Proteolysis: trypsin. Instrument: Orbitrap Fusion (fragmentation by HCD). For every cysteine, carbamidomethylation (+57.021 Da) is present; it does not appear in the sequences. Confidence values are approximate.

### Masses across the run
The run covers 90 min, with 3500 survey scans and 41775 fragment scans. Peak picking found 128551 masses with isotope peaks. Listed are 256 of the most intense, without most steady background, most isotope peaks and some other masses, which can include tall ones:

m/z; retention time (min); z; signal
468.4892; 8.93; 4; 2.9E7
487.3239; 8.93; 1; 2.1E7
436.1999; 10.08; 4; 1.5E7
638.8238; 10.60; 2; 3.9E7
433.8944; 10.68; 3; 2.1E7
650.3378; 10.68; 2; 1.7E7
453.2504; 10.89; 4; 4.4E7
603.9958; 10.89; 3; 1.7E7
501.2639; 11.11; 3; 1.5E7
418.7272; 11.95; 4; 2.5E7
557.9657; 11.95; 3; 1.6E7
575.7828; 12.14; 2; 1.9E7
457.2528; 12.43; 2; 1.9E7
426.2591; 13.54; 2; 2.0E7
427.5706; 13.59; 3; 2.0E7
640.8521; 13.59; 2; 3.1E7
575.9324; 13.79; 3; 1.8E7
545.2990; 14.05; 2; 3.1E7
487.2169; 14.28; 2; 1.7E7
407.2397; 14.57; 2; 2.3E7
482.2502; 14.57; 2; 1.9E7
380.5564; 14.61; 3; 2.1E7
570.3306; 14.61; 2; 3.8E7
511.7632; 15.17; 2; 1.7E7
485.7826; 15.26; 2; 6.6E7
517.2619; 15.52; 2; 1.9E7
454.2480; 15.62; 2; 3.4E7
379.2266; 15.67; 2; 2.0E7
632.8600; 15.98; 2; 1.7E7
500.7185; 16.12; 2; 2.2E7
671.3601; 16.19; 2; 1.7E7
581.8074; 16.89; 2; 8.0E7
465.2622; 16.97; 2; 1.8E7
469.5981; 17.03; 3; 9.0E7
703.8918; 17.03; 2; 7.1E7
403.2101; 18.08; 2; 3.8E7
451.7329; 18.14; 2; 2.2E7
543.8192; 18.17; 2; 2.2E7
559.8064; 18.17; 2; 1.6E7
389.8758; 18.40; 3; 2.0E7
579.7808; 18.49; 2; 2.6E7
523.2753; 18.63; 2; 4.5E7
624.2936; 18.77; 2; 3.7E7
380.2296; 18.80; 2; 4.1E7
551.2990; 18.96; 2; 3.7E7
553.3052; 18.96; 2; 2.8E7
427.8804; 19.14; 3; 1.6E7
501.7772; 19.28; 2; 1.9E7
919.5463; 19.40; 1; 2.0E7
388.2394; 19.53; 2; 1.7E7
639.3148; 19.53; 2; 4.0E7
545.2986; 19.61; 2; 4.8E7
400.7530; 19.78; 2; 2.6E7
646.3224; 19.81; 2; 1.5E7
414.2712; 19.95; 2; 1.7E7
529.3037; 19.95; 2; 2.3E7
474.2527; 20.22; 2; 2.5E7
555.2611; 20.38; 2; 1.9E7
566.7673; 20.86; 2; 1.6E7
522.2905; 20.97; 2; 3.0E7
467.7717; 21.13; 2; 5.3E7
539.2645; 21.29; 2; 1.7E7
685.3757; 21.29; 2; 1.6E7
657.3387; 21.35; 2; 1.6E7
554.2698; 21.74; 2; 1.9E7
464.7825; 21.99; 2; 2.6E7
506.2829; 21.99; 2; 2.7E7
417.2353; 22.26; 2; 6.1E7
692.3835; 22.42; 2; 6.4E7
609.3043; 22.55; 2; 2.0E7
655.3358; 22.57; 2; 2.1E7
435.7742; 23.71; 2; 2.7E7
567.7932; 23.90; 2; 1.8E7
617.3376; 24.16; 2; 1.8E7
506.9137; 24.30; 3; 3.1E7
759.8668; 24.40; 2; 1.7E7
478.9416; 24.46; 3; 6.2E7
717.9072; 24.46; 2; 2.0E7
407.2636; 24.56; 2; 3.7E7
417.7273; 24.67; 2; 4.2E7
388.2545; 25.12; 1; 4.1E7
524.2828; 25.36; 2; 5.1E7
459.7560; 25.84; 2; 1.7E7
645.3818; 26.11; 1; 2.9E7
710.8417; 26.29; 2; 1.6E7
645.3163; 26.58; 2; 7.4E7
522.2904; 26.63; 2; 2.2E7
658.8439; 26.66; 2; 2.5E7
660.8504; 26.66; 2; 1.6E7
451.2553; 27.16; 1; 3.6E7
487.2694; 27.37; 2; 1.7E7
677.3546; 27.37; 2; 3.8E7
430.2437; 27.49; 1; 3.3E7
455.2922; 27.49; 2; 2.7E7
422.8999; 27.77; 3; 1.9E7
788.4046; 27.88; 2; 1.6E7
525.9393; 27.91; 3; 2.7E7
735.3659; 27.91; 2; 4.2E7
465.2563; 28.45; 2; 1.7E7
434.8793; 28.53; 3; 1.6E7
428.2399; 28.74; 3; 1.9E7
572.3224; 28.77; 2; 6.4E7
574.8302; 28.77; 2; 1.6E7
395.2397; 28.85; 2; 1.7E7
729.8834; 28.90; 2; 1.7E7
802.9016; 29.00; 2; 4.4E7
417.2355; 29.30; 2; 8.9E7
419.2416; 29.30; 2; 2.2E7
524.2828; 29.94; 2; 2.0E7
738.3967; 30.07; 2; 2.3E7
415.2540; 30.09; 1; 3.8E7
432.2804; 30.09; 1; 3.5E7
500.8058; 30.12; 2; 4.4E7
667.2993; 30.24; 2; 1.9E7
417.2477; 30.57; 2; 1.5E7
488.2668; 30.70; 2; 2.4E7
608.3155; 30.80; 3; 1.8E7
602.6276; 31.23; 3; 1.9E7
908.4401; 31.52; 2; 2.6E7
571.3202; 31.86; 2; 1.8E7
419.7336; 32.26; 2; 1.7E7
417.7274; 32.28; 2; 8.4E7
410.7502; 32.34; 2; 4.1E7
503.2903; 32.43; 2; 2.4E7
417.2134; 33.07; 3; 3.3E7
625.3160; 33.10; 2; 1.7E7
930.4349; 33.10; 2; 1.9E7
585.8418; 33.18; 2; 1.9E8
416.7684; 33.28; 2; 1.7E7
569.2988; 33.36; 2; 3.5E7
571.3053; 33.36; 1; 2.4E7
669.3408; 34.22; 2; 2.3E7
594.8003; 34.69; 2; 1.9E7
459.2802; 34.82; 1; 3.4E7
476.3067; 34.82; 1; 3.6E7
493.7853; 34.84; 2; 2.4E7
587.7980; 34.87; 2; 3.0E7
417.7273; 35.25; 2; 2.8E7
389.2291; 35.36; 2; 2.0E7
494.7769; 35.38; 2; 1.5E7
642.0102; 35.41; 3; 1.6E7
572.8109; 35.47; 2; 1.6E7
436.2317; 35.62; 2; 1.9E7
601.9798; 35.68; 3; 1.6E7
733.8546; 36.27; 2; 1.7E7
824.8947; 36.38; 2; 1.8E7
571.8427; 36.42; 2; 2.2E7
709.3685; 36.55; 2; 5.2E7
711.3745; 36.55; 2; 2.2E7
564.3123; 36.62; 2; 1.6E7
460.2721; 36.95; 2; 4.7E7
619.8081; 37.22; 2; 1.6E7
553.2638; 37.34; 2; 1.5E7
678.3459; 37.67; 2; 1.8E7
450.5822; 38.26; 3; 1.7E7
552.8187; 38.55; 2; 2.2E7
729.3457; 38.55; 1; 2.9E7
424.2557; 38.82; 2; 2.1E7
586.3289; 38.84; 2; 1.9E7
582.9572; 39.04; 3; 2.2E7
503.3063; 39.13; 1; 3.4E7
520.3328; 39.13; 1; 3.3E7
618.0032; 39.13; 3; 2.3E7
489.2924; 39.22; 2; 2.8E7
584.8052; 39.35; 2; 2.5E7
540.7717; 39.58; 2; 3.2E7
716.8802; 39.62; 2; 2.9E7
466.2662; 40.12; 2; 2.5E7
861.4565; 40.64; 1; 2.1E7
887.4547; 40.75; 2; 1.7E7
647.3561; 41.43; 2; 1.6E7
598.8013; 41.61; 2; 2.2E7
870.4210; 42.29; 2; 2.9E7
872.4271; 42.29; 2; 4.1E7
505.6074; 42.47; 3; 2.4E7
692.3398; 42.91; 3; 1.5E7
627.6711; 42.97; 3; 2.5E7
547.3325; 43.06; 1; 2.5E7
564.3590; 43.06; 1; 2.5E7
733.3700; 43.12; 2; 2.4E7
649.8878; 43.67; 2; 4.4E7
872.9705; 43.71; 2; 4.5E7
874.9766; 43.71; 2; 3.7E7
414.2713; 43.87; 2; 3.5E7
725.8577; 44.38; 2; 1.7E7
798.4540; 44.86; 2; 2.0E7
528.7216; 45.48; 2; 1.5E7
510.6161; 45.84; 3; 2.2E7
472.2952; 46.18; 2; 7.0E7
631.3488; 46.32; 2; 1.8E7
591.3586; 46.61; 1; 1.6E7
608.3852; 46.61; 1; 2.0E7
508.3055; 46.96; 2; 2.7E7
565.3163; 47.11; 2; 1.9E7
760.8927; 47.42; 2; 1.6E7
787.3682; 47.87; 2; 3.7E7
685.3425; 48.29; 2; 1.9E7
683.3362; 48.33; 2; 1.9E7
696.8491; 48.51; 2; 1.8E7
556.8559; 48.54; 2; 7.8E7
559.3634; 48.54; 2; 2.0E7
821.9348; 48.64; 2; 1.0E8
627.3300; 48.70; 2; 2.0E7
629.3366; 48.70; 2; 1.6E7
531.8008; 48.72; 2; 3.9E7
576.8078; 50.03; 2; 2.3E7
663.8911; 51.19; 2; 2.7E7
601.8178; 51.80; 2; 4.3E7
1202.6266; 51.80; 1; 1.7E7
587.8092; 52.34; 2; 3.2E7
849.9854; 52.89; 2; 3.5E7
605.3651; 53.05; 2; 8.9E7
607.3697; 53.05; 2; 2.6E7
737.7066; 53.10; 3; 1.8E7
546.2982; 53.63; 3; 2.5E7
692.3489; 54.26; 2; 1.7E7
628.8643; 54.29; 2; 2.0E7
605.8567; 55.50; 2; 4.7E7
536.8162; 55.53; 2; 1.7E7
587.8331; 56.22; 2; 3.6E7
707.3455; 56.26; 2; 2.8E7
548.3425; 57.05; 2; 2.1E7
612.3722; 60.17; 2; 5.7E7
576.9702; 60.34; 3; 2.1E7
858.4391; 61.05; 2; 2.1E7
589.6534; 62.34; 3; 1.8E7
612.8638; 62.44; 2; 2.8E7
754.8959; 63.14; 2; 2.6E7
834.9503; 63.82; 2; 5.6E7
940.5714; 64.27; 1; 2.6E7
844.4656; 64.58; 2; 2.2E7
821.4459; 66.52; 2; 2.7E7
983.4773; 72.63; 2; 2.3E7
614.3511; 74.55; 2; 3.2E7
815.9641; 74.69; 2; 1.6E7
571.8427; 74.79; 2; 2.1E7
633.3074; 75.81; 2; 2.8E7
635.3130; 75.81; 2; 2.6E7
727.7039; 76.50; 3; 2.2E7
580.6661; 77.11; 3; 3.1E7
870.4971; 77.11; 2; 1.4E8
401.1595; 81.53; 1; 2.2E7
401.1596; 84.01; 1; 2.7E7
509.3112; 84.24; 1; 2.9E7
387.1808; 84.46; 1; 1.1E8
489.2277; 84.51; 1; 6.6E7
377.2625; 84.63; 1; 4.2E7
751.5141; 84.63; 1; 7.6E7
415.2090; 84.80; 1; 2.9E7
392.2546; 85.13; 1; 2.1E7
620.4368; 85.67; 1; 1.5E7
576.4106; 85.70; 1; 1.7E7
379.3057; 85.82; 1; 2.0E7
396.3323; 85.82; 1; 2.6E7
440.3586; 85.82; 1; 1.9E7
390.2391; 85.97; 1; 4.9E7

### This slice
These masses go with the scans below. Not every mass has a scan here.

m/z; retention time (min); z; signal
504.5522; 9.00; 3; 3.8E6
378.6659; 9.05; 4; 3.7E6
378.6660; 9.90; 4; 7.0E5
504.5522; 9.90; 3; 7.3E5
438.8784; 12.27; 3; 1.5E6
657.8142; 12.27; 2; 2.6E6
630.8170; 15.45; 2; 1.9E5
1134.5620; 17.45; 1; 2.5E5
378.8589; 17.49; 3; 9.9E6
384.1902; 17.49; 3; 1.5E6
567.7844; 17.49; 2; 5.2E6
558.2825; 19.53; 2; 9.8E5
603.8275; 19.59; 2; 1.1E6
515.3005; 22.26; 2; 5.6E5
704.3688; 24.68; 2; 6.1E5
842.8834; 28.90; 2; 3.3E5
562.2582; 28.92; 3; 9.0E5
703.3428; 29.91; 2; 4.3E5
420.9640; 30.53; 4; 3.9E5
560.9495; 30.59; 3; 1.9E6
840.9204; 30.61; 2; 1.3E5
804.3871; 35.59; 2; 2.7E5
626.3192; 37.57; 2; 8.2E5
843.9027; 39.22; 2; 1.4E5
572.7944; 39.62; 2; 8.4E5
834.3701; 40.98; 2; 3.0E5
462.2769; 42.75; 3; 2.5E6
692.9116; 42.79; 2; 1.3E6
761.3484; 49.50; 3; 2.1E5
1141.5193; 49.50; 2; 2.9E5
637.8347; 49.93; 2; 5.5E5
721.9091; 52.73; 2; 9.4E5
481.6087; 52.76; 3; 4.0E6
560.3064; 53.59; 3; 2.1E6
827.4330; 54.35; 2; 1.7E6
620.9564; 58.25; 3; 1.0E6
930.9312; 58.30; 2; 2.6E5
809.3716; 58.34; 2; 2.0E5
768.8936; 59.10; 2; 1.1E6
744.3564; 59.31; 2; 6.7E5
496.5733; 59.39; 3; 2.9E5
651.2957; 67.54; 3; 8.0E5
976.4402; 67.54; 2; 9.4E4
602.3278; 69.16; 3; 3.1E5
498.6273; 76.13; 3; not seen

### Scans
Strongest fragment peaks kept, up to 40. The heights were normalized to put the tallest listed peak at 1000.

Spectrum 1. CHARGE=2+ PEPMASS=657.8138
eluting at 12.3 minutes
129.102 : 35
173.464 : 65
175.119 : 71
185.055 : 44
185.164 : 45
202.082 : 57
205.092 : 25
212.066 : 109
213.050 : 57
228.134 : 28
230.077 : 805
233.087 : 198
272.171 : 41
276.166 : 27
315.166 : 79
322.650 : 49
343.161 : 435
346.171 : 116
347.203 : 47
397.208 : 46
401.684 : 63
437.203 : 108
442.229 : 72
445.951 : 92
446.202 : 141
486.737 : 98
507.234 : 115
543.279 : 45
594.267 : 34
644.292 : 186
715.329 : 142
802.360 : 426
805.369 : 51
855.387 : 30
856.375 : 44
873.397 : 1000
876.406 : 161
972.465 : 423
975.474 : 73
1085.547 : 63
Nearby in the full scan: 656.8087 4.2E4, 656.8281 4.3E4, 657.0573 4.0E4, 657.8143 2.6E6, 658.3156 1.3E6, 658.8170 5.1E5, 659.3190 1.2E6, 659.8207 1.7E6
Fragment matches: no assignments
Peptide: none found

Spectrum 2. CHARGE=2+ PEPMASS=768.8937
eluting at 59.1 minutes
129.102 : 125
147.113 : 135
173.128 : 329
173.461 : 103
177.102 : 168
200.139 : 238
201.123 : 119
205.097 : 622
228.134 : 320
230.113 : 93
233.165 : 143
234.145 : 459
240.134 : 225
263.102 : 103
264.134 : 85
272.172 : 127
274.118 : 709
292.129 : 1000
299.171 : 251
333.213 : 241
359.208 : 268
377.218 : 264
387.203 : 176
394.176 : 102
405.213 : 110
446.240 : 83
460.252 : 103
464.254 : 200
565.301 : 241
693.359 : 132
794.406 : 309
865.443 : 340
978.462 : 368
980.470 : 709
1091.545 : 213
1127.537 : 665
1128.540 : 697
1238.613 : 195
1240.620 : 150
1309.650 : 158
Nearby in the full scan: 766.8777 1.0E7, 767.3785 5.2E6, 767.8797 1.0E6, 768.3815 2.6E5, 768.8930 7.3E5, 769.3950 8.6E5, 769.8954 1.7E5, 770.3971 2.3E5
Fragment matches: y4 at 460.25, y9 at 978.46, y10 at 1091.55, y11 at 1238.61, y12 at 1309.65, b2 at 228.13, b3 at 299.17, b4 at 446.24, a2 at 200.14
Peptide: NLAFIGNFAESPTR, 90%

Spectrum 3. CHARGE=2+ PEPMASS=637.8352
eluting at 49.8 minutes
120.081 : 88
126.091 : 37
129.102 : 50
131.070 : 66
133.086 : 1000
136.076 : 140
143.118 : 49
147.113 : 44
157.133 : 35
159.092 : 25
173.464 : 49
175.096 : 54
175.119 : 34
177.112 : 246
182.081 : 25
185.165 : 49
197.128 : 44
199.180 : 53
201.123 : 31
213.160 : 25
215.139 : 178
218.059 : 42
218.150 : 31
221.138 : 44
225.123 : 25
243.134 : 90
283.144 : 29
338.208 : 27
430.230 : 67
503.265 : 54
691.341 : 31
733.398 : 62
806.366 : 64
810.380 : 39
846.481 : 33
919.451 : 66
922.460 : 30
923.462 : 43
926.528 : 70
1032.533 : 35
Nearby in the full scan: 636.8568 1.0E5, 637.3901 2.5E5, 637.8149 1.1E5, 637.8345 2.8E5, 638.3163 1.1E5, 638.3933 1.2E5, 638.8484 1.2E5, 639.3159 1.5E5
Fragment matches: y1 at 147.11, y2 at 218.15, y4 at 430.23, y6 at 691.34, y7 at 806.37, y8 at 919.45, y9 at 1032.53, b2 at 243.13, y1-H2O at 129.10, y2-NH3 at 201.12, b2-H2O at 225.12, b3-H2O at 338.21, a2 at 215.14, imm(F) at 120.08
Peptide: EIILDNFPDAK, 99%

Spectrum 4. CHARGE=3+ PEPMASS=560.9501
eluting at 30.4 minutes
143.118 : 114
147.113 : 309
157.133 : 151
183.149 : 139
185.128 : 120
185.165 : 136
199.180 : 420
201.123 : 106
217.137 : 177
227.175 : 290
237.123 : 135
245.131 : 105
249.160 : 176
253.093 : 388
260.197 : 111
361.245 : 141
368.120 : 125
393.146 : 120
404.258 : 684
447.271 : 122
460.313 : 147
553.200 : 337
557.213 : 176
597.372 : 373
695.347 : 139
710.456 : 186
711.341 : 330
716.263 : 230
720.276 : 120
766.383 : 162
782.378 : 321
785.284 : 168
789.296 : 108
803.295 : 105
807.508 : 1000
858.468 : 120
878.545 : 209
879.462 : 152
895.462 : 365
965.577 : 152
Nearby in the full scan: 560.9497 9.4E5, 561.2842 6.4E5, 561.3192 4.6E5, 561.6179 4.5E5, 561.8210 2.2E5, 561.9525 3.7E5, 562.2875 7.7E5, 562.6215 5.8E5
Fragment matches: y1 at 147.11, y2 at 260.20, y3 at 361.25, y4 at 460.31, y5 at 597.37, y6 at 710.46, y7 at 807.51, y7++ at 404.26, y8 at 878.55, y9 at 965.58, b2 at 253.09, b3 at 368.12, b5 at 553.20, b6 at 716.26, b7 at 803.30, b7-H2O at 785.28, b7-H2O++ at 393.15, int VT at 201.12, int PLHV at 447.27
Peptide: DHDANYSAPLHVTLK, 99%

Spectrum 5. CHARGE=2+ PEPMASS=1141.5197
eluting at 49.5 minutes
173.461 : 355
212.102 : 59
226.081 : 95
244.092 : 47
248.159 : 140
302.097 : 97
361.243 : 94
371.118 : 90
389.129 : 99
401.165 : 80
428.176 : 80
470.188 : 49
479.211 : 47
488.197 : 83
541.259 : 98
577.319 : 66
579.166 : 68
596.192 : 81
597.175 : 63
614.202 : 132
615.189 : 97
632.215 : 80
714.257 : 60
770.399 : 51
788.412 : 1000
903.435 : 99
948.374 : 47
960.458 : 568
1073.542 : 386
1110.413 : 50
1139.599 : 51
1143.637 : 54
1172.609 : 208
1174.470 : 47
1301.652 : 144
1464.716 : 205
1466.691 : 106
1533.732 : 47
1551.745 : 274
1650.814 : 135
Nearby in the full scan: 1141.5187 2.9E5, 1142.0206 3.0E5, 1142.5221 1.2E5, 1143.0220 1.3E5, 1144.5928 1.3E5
Fragment matches: y2 at 248.16, y3 at 361.24, y5 at 577.32, y7 at 788.41, y8 at 903.44, y9 at 960.46, y10 at 1073.54, y11 at 1172.61, y12 at 1301.65, y13 at 1464.72, y14 at 1551.75, y15 at 1650.81, b2 at 244.09, b6 at 632.22, b10 at 1110.41, y7-H2O at 770.40, y14-H2O at 1533.73, b2-H2O at 226.08, b6-H2O at 614.20, b6-NH3 at 615.19, b7-NH3 at 714.26, int PN at 212.10, int N[Deamidated]GE at 302.10, int SN[Deamidated]GE at 389.13, int N[Deamidated]GEV at 401.17, int PNSE at 428.18, int EVSY at 479.21, int PNSEI at 541.26
Peptide: ENSN[Deamidated]GEVSYEVLGDPNSEITK, 95%

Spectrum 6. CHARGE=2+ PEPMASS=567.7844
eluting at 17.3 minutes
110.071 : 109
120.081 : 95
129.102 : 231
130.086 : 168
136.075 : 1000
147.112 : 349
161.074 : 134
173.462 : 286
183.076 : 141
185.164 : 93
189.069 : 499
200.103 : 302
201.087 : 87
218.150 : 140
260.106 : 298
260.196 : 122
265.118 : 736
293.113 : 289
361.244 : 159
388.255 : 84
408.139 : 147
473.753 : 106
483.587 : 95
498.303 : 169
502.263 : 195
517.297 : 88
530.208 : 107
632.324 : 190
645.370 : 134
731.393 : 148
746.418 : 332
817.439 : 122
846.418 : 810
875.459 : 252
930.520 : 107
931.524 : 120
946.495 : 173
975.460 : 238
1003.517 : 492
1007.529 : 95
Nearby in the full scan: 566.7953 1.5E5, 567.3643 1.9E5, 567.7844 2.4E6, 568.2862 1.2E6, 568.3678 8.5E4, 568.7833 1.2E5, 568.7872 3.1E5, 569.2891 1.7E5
Fragment matches: y1 at 147.11, y2 at 260.20, y3 at 361.24, y4 at 498.30, y5 at 645.37, y6 at 746.42, y7 at 875.46, y8 at 946.50, y8++ at 473.75, y9 at 1003.52, y9++ at 502.26, b2 at 189.07, b3 at 260.11, y1-H2O at 129.10, y1-NH3 at 130.09, a2 at 161.07, int AE-H2O at 183.08, int AE at 201.09, imm(H) at 110.07, imm(F) at 120.08
Peptide: MGAETFHTLK, 99%

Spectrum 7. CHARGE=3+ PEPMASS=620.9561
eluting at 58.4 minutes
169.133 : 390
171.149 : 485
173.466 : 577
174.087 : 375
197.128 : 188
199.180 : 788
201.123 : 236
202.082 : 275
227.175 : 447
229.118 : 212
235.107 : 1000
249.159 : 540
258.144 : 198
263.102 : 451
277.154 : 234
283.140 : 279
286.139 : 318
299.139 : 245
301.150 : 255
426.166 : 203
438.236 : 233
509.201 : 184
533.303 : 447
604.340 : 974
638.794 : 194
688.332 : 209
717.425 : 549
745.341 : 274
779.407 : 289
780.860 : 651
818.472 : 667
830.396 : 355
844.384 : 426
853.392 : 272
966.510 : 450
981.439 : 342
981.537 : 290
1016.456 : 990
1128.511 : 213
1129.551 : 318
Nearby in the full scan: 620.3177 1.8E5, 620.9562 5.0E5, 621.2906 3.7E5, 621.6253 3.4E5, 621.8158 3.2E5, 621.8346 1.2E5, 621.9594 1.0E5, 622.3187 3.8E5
Fragment matches: no assignments
Peptide: unknown

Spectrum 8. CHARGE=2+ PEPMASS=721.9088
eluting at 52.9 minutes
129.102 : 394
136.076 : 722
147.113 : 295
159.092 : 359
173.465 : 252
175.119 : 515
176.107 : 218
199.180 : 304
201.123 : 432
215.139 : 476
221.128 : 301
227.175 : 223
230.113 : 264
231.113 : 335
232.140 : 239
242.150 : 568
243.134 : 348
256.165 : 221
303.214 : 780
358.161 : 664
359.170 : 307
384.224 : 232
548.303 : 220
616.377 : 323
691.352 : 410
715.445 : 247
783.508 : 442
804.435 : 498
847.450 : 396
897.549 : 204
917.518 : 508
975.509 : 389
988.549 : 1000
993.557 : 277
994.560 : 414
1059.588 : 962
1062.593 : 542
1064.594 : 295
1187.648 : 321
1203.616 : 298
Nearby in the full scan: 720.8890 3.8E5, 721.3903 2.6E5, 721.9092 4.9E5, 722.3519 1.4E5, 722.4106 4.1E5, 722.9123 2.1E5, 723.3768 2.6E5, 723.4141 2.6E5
Fragment matches: y1 at 175.12, y2 at 303.21, y5 at 691.35, y6 at 804.44, y7 at 917.52, y8 at 988.55, y9 at 1059.59, y10 at 1187.65, b3 at 256.17, b4 at 384.22, imm(W) at 159.09
Peptide: AALQAALLSWDKR, 99%

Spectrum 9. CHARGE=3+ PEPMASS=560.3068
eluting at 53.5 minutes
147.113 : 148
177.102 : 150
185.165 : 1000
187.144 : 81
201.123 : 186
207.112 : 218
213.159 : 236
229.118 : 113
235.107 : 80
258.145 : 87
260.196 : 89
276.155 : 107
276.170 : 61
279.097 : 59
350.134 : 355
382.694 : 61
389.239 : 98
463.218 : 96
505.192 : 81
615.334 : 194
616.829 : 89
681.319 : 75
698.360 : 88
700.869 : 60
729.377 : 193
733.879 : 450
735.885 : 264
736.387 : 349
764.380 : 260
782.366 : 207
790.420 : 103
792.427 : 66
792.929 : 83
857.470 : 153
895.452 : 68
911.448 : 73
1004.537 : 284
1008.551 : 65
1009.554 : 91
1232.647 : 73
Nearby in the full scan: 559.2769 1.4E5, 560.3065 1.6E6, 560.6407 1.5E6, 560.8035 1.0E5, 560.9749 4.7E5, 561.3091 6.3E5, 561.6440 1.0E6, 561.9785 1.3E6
Fragment matches: y1 at 147.11, y2 at 276.16, y3 at 389.24, y5 at 615.33, y6 at 729.38, y7 at 857.47, y8 at 1004.54, y10 at 1232.65, y10++ at 616.83, y11++ at 698.36, y12++ at 733.88, y13++ at 790.42, b2 at 213.16, y2-H2O at 258.15, a2 at 185.17, int DI-CO at 201.12, int AY-CO at 207.11, int DI at 229.12, int AY at 235.11, int FK at 276.17, int YD at 279.10, int AYD at 350.13, int IAYD at 463.22
Peptide: VIAYDIFKNPELEK, 99%

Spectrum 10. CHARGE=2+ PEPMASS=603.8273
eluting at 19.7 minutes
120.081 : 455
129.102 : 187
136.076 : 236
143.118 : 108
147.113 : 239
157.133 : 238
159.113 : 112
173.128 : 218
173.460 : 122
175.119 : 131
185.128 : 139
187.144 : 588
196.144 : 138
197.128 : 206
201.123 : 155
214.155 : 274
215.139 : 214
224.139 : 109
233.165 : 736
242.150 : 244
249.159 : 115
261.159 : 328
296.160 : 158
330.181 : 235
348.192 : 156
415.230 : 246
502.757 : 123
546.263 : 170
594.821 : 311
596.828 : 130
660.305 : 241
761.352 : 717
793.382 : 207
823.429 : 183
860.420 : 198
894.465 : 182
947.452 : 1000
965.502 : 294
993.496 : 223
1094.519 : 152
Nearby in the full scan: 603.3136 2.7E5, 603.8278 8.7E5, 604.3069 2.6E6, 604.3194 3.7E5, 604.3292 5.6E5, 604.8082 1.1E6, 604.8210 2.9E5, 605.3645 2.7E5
Fragment matches: y1 at 147.11, y7 at 823.43, y8 at 894.47, y9 at 965.50, b2 at 242.15, y1-H2O at 129.10, b2-H2O at 224.14, b3-NH3 at 296.16, a2 at 214.16, prec-H2O++ at 594.82, imm(F) at 120.08
Peptide: QLAATNSQFVK, 90%

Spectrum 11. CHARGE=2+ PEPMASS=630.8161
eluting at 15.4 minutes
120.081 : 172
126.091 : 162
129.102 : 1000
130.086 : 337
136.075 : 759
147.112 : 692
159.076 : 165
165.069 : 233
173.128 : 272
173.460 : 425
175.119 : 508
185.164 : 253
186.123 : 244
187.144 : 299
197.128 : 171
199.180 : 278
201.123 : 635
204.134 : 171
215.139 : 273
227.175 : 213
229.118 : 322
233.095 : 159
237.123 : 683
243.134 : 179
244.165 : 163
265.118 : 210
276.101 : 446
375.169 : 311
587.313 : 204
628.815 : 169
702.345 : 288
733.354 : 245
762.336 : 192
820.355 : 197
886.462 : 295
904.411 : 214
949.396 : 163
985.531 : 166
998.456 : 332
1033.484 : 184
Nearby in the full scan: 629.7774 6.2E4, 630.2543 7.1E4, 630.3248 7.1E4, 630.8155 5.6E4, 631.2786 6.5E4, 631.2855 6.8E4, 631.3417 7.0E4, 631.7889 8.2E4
Fragment matches: y1 at 147.11, y2 at 204.13, y7 at 587.31, y8 at 702.35, y10 at 886.46, y11 at 985.53, b2 at 276.10, b3 at 375.17, y1-H2O at 129.10, y1-NH3 at 130.09, y2-H2O at 186.12
Peptide: M[Oxidation]QVAIDGPASAGK, 90%

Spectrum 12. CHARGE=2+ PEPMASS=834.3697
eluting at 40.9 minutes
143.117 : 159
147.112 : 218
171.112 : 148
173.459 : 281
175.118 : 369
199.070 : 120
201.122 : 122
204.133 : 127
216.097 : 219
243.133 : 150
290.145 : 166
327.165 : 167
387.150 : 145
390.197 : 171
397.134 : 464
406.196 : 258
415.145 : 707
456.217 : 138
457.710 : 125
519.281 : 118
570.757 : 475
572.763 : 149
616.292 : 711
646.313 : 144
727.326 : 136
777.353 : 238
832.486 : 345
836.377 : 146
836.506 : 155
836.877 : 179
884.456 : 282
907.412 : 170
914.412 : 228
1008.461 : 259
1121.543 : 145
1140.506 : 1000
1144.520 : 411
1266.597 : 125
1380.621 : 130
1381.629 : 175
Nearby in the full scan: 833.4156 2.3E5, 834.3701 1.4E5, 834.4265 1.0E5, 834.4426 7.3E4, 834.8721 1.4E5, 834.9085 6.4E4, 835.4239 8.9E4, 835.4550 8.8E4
Fragment matches: y1 at 175.12, y2 at 290.15, y5 at 646.31, y6 at 777.35, y7 at 914.41, y7++ at 457.71, y9 at 1140.51, y9++ at 570.76, b2 at 199.07, b4 at 415.15, b4-H2O at 397.13, a4 at 387.15, int LE at 243.13
Peptide: [Gln->pyro-Glu]-QSDTLPEHMNLEDR, 99%

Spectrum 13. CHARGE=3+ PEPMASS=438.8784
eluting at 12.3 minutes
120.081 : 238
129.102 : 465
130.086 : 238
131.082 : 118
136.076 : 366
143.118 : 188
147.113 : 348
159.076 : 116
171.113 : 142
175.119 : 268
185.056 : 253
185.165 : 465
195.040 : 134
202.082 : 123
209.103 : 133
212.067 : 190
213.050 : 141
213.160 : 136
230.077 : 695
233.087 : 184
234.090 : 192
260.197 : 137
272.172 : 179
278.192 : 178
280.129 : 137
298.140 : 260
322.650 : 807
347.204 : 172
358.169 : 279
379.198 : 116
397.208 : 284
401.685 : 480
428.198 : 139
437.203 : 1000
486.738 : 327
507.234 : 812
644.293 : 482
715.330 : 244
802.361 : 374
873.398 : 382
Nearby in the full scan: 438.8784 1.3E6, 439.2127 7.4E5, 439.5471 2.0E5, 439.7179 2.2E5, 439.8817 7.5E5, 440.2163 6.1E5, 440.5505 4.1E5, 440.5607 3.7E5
Fragment matches: no assignments
Peptide: not identified

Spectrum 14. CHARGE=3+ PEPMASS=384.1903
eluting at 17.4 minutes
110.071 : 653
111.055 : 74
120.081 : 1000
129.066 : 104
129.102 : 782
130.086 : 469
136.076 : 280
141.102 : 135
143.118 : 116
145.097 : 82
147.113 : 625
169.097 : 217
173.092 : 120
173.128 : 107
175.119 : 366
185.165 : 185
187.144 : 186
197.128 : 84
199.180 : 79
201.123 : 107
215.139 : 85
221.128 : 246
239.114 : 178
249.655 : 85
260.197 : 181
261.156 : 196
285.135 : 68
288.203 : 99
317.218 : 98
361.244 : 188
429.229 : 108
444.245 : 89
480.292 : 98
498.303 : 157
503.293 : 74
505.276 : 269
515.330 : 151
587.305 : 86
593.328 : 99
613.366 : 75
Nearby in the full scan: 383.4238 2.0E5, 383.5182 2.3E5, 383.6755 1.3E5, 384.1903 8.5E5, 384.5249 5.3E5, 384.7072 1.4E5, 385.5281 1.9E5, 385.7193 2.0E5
Against scan 6, this peptide measures about 15.99 Da heavier. The peaks in common include that scan's y1, y2, y3 and y4.
Fragment matches: y1 at 147.11, y2 at 260.20, y3 at 361.24, y4 at 498.30, y4++ at 249.66, y1-H2O at 129.10, y1-NH3 at 130.09, y4-H2O at 480.29, y7-H2O++ at 429.23, int GA at 129.07, int TL-CO at 187.14, int TL-H2O at 197.13, int TL at 215.14, int HT at 239.11, int FH at 285.14, imm(H) at 110.07, imm(F) at 120.08
Peptide: M[Oxidation]GAETFHTLK, 90%

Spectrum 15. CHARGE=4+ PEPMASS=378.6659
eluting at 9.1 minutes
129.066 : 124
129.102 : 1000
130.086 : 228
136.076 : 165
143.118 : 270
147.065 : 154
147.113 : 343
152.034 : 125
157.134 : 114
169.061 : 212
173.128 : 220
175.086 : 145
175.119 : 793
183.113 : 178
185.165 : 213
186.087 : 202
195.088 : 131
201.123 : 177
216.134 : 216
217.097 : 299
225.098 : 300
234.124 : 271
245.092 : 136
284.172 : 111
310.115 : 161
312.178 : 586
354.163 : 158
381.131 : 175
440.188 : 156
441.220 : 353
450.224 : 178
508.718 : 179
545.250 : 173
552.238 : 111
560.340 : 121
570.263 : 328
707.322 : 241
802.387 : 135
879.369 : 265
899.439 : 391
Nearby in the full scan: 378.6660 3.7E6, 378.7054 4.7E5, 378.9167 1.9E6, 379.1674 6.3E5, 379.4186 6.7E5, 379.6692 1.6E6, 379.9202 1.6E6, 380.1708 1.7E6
Fragment matches: y1 at 175.12, y2 at 312.18, y3 at 441.22, y4 at 570.26, y5 at 707.32, y5++ at 354.16, y7 at 879.37, y7++ at 440.19, y8++ at 508.72, y9++ at 552.24, b2-NH3 at 245.09, a2 at 234.12, int HGD at 310.12
Peptide: FNFSHGDHEEHR, 99%

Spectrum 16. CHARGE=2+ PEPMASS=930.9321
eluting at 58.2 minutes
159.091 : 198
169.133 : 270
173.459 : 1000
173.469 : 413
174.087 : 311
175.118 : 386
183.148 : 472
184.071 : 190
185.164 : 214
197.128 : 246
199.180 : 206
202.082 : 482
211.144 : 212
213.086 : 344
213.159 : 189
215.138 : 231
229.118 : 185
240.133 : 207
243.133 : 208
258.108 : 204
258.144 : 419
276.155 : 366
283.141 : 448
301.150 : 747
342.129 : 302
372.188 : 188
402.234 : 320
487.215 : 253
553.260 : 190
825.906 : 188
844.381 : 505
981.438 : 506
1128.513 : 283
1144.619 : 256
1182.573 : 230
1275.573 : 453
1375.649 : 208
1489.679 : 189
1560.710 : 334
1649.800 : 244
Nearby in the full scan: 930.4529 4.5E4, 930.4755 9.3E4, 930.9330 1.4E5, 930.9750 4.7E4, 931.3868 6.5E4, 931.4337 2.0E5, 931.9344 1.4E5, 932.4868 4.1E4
Fragment matches: no assignments
Peptide: none found

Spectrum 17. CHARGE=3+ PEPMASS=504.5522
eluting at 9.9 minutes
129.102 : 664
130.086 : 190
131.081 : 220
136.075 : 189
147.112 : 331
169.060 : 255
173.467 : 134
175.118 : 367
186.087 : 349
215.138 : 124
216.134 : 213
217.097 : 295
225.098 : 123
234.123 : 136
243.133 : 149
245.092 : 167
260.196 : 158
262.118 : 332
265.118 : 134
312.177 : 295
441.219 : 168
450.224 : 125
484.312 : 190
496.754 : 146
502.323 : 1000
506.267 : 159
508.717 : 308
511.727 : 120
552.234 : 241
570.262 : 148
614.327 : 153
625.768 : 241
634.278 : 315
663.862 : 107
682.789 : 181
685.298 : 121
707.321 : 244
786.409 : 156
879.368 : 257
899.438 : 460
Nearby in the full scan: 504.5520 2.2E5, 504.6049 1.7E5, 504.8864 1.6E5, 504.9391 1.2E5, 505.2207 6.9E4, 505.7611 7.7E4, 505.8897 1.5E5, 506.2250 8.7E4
Same neutral mass as scan 15, at another charge. The peaks in common include that scan's y1, y2, y3, y4, y5, y7, y8++ and y9++.
Fragment matches: y1 at 175.12, y2 at 312.18, y3 at 441.22, y4 at 570.26, y5 at 707.32, y7 at 879.37, y8++ at 508.72, y9++ at 552.23, y10++ at 625.77, y11++ at 682.79, b2 at 262.12, b2-NH3 at 245.09, a2 at 234.12
Peptide: FNFSHGDHEEHR, 99%

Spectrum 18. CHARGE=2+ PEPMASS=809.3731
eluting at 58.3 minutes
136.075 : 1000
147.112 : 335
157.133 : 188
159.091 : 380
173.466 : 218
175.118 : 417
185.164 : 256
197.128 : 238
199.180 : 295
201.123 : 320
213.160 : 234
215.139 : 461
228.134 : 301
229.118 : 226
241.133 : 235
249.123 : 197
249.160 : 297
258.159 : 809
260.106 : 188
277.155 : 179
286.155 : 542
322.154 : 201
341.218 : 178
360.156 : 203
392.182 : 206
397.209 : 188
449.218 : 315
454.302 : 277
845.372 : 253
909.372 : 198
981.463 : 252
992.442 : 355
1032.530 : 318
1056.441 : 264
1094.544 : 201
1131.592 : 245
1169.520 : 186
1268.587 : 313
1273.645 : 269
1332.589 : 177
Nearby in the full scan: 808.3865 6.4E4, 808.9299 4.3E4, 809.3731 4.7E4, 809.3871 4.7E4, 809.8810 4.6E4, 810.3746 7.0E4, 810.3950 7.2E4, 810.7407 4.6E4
Fragment matches: y1 at 175.12, y2 at 322.15, y8 at 909.37, y9 at 1056.44, y10 at 1169.52, y11 at 1332.59, b2 at 286.16, b3 at 449.22, y8-CH4SO at 845.37, y9-CH4SO at 992.44, y11-CH4SO at 1268.59, a2 at 258.16, imm(Y) at 136.08, imm(W) at 159.09
Peptide: WVYLFTEGNADM[Oxidation]R, 99%

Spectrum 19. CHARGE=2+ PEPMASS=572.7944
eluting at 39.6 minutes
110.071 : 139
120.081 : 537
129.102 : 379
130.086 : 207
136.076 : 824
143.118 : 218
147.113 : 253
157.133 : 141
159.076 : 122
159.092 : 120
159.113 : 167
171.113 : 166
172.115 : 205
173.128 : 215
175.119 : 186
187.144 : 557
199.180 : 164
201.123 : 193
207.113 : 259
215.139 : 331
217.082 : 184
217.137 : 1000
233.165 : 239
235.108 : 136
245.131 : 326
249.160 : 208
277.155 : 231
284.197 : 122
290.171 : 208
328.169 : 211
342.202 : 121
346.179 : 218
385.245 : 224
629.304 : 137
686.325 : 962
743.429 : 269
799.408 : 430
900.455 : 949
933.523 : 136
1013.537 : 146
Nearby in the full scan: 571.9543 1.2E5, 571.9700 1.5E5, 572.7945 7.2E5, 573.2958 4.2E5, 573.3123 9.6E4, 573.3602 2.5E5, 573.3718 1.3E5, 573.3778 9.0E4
Fragment matches: y1 at 175.12, y4 at 629.30, y5 at 686.33, y6 at 799.41, y7 at 900.46, y8 at 1013.54, b2 at 245.13, b3 at 346.18, b3-H2O at 328.17, a2 at 217.14, int IG-CO at 143.12, int IG at 171.11, int LT-CO at 187.14, int LT at 215.14, int LTIG at 385.25, imm(Y) at 136.08
Peptide: MLTIGYQYR, 99%

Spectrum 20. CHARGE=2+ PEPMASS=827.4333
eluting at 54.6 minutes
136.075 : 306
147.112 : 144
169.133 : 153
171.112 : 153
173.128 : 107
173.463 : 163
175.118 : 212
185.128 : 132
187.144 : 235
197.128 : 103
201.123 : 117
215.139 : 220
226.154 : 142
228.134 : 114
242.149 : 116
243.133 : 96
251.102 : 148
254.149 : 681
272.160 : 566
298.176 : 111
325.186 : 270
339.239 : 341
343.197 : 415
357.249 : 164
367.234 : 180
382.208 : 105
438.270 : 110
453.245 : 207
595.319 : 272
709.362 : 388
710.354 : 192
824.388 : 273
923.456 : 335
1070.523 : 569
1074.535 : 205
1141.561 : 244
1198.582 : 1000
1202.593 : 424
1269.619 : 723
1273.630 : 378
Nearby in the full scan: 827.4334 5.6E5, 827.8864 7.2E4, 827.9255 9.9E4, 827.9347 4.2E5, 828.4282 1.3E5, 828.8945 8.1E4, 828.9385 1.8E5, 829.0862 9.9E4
Fragment matches: y1 at 175.12, y5 at 595.32, y6 at 709.36, y7 at 824.39, y8 at 923.46, y9 at 1070.52, y10 at 1141.56, y11 at 1198.58, y12 at 1269.62, b2 at 171.11, b3 at 272.16, b3-H2O at 254.15, b4-H2O at 367.23, b5-H2O at 438.27, int VT-CO at 173.13, int IA at 185.13, int TI-CO at 187.14, int TI-H2O at 197.13, int VT at 201.12, int TI at 215.14, int IAG at 242.15, int GTIA at 343.20, imm(Y) at 136.08
Peptide: IGTIAGAFVDNGYVTR, 99%

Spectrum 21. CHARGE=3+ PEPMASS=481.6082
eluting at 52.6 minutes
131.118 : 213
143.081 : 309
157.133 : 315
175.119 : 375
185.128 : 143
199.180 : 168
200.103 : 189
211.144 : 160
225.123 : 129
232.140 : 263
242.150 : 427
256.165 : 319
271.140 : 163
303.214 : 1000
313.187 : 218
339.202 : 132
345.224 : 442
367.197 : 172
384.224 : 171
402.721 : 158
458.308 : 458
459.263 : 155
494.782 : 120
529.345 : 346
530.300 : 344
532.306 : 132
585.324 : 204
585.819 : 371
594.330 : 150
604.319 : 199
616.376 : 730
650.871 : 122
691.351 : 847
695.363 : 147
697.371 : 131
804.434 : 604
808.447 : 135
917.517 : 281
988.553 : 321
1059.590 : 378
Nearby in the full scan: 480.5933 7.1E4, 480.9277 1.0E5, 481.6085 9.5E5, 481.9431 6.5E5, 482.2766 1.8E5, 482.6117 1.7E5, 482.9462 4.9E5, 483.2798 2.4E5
Same neutral mass as scan 8, in a different charge state and at about the same time. The peaks in common include scan 8's b4, y1, y2, y5, y6, y7, y8 and y9.
Fragment matches: y1 at 175.12, y2 at 303.21, y4 at 604.32, y5 at 691.35, y6 at 804.43, y6++ at 402.72, y7 at 917.52, y7++ at 459.26, y8 at 988.55, y8++ at 494.78, y9 at 1059.59, y9++ at 530.30, y10++ at 594.33, y11++ at 650.87, b2 at 143.08, b3 at 256.17, b4 at 384.22, y10-H2O++ at 585.32, y10-NH3++ at 585.82, b4-NH3 at 367.20, int AL-CO at 157.13, int AL at 185.13, int QA at 200.10, int LQ at 242.15, int QAA at 271.14, int ALQ at 313.19
Peptide: AALQAALLSWDKR, 99%

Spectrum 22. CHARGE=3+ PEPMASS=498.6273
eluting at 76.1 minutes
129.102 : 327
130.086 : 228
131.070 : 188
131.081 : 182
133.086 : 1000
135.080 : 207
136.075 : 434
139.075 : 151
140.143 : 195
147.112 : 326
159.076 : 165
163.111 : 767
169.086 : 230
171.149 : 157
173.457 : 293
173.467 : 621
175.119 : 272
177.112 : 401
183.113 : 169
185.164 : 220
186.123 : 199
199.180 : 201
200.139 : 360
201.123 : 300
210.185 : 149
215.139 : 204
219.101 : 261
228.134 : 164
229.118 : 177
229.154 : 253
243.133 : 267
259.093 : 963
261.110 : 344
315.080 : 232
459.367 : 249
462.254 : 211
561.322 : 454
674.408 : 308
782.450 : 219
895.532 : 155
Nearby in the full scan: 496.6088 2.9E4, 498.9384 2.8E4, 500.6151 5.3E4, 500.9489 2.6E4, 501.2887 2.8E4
Fragment matches: y1 at 147.11, y3++ at 131.08, y8 at 782.45, y9 at 895.53, b2 at 159.08, y1-H2O at 129.10, y1-NH3 at 130.09, y2-H2O at 186.12
Peptide: SALEVVLTVLHAGGK, 90%

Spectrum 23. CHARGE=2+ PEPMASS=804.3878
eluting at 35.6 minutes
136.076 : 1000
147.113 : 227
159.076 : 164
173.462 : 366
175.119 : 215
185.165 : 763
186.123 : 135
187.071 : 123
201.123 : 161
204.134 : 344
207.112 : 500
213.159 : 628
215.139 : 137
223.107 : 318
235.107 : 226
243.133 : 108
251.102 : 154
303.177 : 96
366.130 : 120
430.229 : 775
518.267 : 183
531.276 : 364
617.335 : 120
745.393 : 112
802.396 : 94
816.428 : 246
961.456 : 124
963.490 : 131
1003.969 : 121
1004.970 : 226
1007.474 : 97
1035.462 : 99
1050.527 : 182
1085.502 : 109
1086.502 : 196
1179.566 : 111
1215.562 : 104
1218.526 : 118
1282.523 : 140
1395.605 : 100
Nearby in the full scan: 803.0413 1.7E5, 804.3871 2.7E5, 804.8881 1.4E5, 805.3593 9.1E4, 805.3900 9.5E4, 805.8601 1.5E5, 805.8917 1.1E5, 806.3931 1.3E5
Fragment matches: y1 at 147.11, y2 at 204.13, y4 at 430.23, y5 at 531.28, y9 at 1035.46, y11 at 1282.52, y12 at 1395.61, b2 at 213.16, y2-H2O at 186.12, y11-CH4SO at 1218.53, a2 at 185.17
Peptide: LVLSCDM[Oxidation]EITPEGK, 99%

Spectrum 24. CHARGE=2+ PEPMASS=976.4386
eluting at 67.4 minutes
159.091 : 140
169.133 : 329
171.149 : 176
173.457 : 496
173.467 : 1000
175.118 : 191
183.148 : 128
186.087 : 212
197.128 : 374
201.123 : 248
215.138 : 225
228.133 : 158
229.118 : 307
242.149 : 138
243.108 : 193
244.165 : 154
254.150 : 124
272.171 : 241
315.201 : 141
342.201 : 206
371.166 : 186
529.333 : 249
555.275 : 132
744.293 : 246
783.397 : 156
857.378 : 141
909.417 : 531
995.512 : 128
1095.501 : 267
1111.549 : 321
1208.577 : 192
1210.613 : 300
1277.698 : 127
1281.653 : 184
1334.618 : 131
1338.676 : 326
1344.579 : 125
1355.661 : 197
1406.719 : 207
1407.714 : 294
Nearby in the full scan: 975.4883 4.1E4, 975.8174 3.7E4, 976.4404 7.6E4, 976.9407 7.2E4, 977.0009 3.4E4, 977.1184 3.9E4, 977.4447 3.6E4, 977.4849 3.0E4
Fragment matches: y1 at 175.12, y8 at 909.42, y9 at 1095.50, y10 at 1208.58, y11 at 1355.66, b7 at 744.29, b8 at 857.38, b12 at 1344.58, imm(W) at 159.09
Peptide: TDADGHFIWPGFGDNFR, 90%

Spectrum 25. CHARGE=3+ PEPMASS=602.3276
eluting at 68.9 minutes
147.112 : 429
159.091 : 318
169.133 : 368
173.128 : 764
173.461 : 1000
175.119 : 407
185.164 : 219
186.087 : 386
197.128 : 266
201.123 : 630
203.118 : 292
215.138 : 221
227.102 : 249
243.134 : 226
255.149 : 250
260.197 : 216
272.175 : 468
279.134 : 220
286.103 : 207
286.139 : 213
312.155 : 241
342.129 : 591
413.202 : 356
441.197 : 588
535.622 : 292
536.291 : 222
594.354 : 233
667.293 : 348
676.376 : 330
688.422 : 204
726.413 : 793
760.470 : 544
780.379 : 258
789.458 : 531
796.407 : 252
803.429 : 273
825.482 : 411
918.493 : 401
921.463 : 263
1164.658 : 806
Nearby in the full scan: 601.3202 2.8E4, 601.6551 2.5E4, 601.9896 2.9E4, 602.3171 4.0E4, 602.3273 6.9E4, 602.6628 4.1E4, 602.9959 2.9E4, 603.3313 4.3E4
Fragment matches: y1 at 147.11, y2 at 260.20, y6 at 726.41, y7 at 825.48, y10 at 1164.66, y14+++ at 535.62, b2 at 201.12, a2 at 173.13, int DVP at 312.16, int PED at 342.13, int PEDV at 441.20, int PEDVPE at 667.29
Peptide: VTPEDVPEIVSEHLLK, 90%

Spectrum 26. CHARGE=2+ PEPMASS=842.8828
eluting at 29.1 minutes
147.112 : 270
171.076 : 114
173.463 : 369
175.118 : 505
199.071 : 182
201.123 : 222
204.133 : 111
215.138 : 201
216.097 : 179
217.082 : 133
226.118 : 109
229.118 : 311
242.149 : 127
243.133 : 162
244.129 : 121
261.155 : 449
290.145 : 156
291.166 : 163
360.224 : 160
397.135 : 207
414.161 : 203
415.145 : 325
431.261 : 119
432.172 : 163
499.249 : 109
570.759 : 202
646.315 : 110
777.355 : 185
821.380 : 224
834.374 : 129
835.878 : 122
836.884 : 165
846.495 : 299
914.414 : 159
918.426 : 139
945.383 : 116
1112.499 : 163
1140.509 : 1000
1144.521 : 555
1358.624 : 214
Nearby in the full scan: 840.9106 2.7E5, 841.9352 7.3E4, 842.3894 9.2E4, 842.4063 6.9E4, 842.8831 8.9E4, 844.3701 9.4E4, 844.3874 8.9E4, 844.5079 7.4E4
Relative to scan 12, this peptide measures about 17.03 Da heavier. Recurring here: scan 12's y1, y2, y5, y6, y7, y9 and y9++. Moved by the same mass: that scan's b2 to 216.10, b4 to 432.17.
Fragment matches: y1 at 175.12, y2 at 290.15, y5 at 646.32, y6 at 777.36, y7 at 914.41, y9 at 1140.51, y9++ at 570.76, b2 at 216.10, b4 at 432.17, b2-NH3 at 199.07, b4-H2O at 414.16, b4-NH3 at 415.15, prec-NH3++ at 834.37
Peptide: QSDTLPEHMNLEDR, 99%

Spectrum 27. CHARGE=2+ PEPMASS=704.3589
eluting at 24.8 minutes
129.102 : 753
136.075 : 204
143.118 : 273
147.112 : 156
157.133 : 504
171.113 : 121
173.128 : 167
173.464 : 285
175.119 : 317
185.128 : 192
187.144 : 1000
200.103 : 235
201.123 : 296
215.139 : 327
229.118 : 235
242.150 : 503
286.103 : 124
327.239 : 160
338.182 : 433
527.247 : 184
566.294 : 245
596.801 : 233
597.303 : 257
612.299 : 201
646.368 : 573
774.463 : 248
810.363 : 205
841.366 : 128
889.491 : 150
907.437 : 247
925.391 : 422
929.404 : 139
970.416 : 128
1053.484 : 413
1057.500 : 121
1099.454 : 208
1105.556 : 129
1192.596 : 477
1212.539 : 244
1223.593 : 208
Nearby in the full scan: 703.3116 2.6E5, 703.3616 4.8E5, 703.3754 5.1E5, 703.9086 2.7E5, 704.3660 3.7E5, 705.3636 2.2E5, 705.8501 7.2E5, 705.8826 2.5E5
Fragment matches: y1 at 175.12, y2 at 338.18, y4 at 566.29, y6 at 810.36, y7 at 925.39, y8 at 1053.48, y8++ at 527.25, y10 at 1223.59, y10++ at 612.30, b2 at 185.13, b3 at 242.15, a2 at 157.13, imm(Y) at 136.08
Peptide: AIGIKDEDVEYR, 99%

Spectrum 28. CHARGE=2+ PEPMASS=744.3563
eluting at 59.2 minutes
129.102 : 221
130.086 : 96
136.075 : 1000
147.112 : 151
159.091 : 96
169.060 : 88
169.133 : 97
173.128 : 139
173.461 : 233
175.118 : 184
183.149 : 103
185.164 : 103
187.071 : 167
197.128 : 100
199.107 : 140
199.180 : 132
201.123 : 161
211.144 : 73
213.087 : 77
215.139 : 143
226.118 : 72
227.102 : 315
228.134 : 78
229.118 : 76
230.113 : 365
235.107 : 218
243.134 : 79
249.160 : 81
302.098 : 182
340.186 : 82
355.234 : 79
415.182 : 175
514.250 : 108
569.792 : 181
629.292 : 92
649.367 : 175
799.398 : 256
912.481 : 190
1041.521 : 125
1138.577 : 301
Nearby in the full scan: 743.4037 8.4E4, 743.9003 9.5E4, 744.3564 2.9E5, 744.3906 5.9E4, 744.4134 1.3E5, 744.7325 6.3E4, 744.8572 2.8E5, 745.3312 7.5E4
Fragment matches: y1 at 147.11, y4 at 629.29, y6 at 799.40, y7 at 912.48, y8 at 1041.52, y9 at 1138.58, y9++ at 569.79, b2 at 187.07, y1-H2O at 129.10, y1-NH3 at 130.09, b2-H2O at 169.06, int PE-CO at 199.11, int EI-CO at 215.14, int PE at 227.10, int EI at 243.13, int PEI at 340.19, imm(Y) at 136.08, imm(W) at 159.09
Peptide: EGYPEIGLYW[Trp->Kynurenin]EK, 85%; something else, 15%

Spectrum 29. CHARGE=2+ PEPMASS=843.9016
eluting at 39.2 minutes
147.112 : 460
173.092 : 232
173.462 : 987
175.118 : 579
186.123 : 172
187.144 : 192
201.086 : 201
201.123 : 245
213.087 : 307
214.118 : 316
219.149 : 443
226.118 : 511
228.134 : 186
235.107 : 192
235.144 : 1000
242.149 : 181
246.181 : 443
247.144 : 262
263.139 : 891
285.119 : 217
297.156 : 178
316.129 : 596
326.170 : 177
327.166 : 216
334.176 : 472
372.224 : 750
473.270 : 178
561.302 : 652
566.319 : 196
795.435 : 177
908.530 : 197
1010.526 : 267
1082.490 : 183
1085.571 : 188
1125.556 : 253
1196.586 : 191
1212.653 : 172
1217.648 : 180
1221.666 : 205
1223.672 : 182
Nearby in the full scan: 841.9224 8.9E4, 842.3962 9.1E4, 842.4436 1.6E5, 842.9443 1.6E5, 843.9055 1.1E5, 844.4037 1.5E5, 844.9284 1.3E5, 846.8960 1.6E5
Fragment matches: y1 at 175.12, y7 at 795.44, y9 at 1010.53, y10 at 1125.56, y11 at 1196.59, b2 at 247.14, a2 at 219.15
Peptide: VFEDADTNGTSIVYR, 90%

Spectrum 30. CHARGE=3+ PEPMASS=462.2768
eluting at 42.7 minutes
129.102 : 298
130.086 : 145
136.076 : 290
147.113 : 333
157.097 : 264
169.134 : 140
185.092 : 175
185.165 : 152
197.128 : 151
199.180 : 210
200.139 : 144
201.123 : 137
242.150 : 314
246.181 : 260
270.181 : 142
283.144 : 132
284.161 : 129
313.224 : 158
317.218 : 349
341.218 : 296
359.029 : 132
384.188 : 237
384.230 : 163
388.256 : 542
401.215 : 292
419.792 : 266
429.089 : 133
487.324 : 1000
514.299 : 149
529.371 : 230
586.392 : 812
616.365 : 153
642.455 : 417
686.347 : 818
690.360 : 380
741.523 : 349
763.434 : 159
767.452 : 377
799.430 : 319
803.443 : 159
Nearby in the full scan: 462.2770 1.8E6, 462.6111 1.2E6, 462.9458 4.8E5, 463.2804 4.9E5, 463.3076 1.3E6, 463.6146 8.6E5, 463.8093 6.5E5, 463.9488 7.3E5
Fragment matches: y1 at 147.11, y2 at 246.18, y3 at 317.22, y4 at 388.26, y5 at 487.32, y6 at 586.39, b4 at 401.22, b5 at 514.30, b7 at 686.35, b8 at 799.43, y1-H2O at 129.10, y1-NH3 at 130.09, b4-NH3 at 384.19, int VAA at 242.15, int VVA at 270.18, int VVAA at 341.22
Peptide: KTGNIGDIVVAAVK, 99%

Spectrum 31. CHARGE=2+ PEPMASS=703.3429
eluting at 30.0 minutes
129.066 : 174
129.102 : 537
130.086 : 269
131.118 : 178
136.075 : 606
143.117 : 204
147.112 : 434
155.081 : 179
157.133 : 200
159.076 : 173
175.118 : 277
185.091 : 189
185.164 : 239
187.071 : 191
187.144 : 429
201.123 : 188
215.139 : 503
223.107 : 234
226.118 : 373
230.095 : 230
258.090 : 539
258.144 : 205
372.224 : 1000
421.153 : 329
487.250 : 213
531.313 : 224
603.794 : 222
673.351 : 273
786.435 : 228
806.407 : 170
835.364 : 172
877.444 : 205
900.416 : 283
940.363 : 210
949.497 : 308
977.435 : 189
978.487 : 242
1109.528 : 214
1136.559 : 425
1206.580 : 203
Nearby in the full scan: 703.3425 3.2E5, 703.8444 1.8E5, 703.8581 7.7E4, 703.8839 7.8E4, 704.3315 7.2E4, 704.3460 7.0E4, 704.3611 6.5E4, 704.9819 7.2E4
Fragment matches: y1 at 147.11, y3 at 372.22, y4 at 487.25, y6 at 673.35, y7 at 786.44, y8 at 949.50, y9 at 1109.53, y10 at 1206.58, y10++ at 603.79, b2 at 129.07, y1-H2O at 129.10, y1-NH3 at 130.09, y2-NH3 at 258.14, int PCY at 421.15, imm(Y) at 136.08
Peptide: GAAPCYISVDPQK, 99%

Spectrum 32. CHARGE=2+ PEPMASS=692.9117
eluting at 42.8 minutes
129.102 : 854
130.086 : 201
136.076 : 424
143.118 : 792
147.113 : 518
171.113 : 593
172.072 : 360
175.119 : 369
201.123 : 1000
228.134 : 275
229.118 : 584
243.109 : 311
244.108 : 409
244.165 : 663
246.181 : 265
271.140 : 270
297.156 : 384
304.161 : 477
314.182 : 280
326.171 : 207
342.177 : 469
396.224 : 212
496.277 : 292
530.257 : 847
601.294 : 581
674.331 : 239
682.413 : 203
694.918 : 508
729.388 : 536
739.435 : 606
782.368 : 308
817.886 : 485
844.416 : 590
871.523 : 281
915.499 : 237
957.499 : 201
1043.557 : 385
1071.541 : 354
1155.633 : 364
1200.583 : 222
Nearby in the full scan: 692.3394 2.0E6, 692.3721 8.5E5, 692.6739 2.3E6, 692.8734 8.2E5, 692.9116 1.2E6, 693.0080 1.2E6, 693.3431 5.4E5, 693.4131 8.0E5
Fragment matches: y1 at 147.11, y2 at 246.18, y9 at 871.52, y1-H2O at 129.10, y1-NH3 at 130.09
Peptide: KTGNIGDIVVAAVK, 60%; something else, 40%

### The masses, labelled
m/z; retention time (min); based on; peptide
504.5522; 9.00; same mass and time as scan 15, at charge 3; FNFSHGDHEEHR
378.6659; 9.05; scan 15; FNFSHGDHEEHR
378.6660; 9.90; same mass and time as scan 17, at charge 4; FNFSHGDHEEHR
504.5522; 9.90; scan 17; FNFSHGDHEEHR
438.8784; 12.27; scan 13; unknown
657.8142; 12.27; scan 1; unknown
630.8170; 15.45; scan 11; M[Oxidation]QVAIDGPASAGK
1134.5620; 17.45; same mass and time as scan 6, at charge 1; MGAETFHTLK
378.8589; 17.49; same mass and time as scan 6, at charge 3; MGAETFHTLK
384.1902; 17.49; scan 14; M[Oxidation]GAETFHTLK
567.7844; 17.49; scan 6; MGAETFHTLK
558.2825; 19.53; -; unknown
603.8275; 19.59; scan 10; QLAATNSQFVK
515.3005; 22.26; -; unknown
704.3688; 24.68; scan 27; AIGIKDEDVEYR
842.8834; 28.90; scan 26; QSDTLPEHMNLEDR
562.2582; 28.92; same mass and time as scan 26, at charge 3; QSDTLPEHMNLEDR
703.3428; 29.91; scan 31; GAAPCYISVDPQK
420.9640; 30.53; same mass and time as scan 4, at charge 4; DHDANYSAPLHVTLK
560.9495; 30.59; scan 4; DHDANYSAPLHVTLK
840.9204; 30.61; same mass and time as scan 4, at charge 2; DHDANYSAPLHVTLK
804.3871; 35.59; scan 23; LVLSCDM[Oxidation]EITPEGK
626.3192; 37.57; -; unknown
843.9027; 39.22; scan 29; VFEDADTNGTSIVYR
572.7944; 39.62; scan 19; MLTIGYQYR
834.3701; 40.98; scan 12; [Gln->pyro-Glu]-QSDTLPEHMNLEDR
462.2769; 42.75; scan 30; KTGNIGDIVVAAVK
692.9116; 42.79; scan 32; KTGNIGDIVVAAVK (uncertain)
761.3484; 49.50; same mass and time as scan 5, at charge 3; ENSN[Deamidated]GEVSYEVLGDPNSEITK
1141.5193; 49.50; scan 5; ENSN[Deamidated]GEVSYEVLGDPNSEITK
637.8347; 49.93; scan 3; EIILDNFPDAK
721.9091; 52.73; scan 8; AALQAALLSWDKR
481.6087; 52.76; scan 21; AALQAALLSWDKR
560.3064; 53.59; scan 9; VIAYDIFKNPELEK
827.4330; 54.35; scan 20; IGTIAGAFVDNGYVTR
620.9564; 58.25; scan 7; unknown
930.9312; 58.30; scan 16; unknown
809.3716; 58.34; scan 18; WVYLFTEGNADM[Oxidation]R
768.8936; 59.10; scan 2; NLAFIGNFAESPTR
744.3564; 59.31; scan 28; EGYPEIGLYW[Trp->Kynurenin]EK
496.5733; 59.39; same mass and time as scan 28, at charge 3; EGYPEIGLYW[Trp->Kynurenin]EK
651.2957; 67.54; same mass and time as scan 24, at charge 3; TDADGHFIWPGFGDNFR
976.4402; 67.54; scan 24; TDADGHFIWPGFGDNFR
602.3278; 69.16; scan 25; VTPEDVPEIVSEHLLK
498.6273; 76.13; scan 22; SALEVVLTVLHAGGK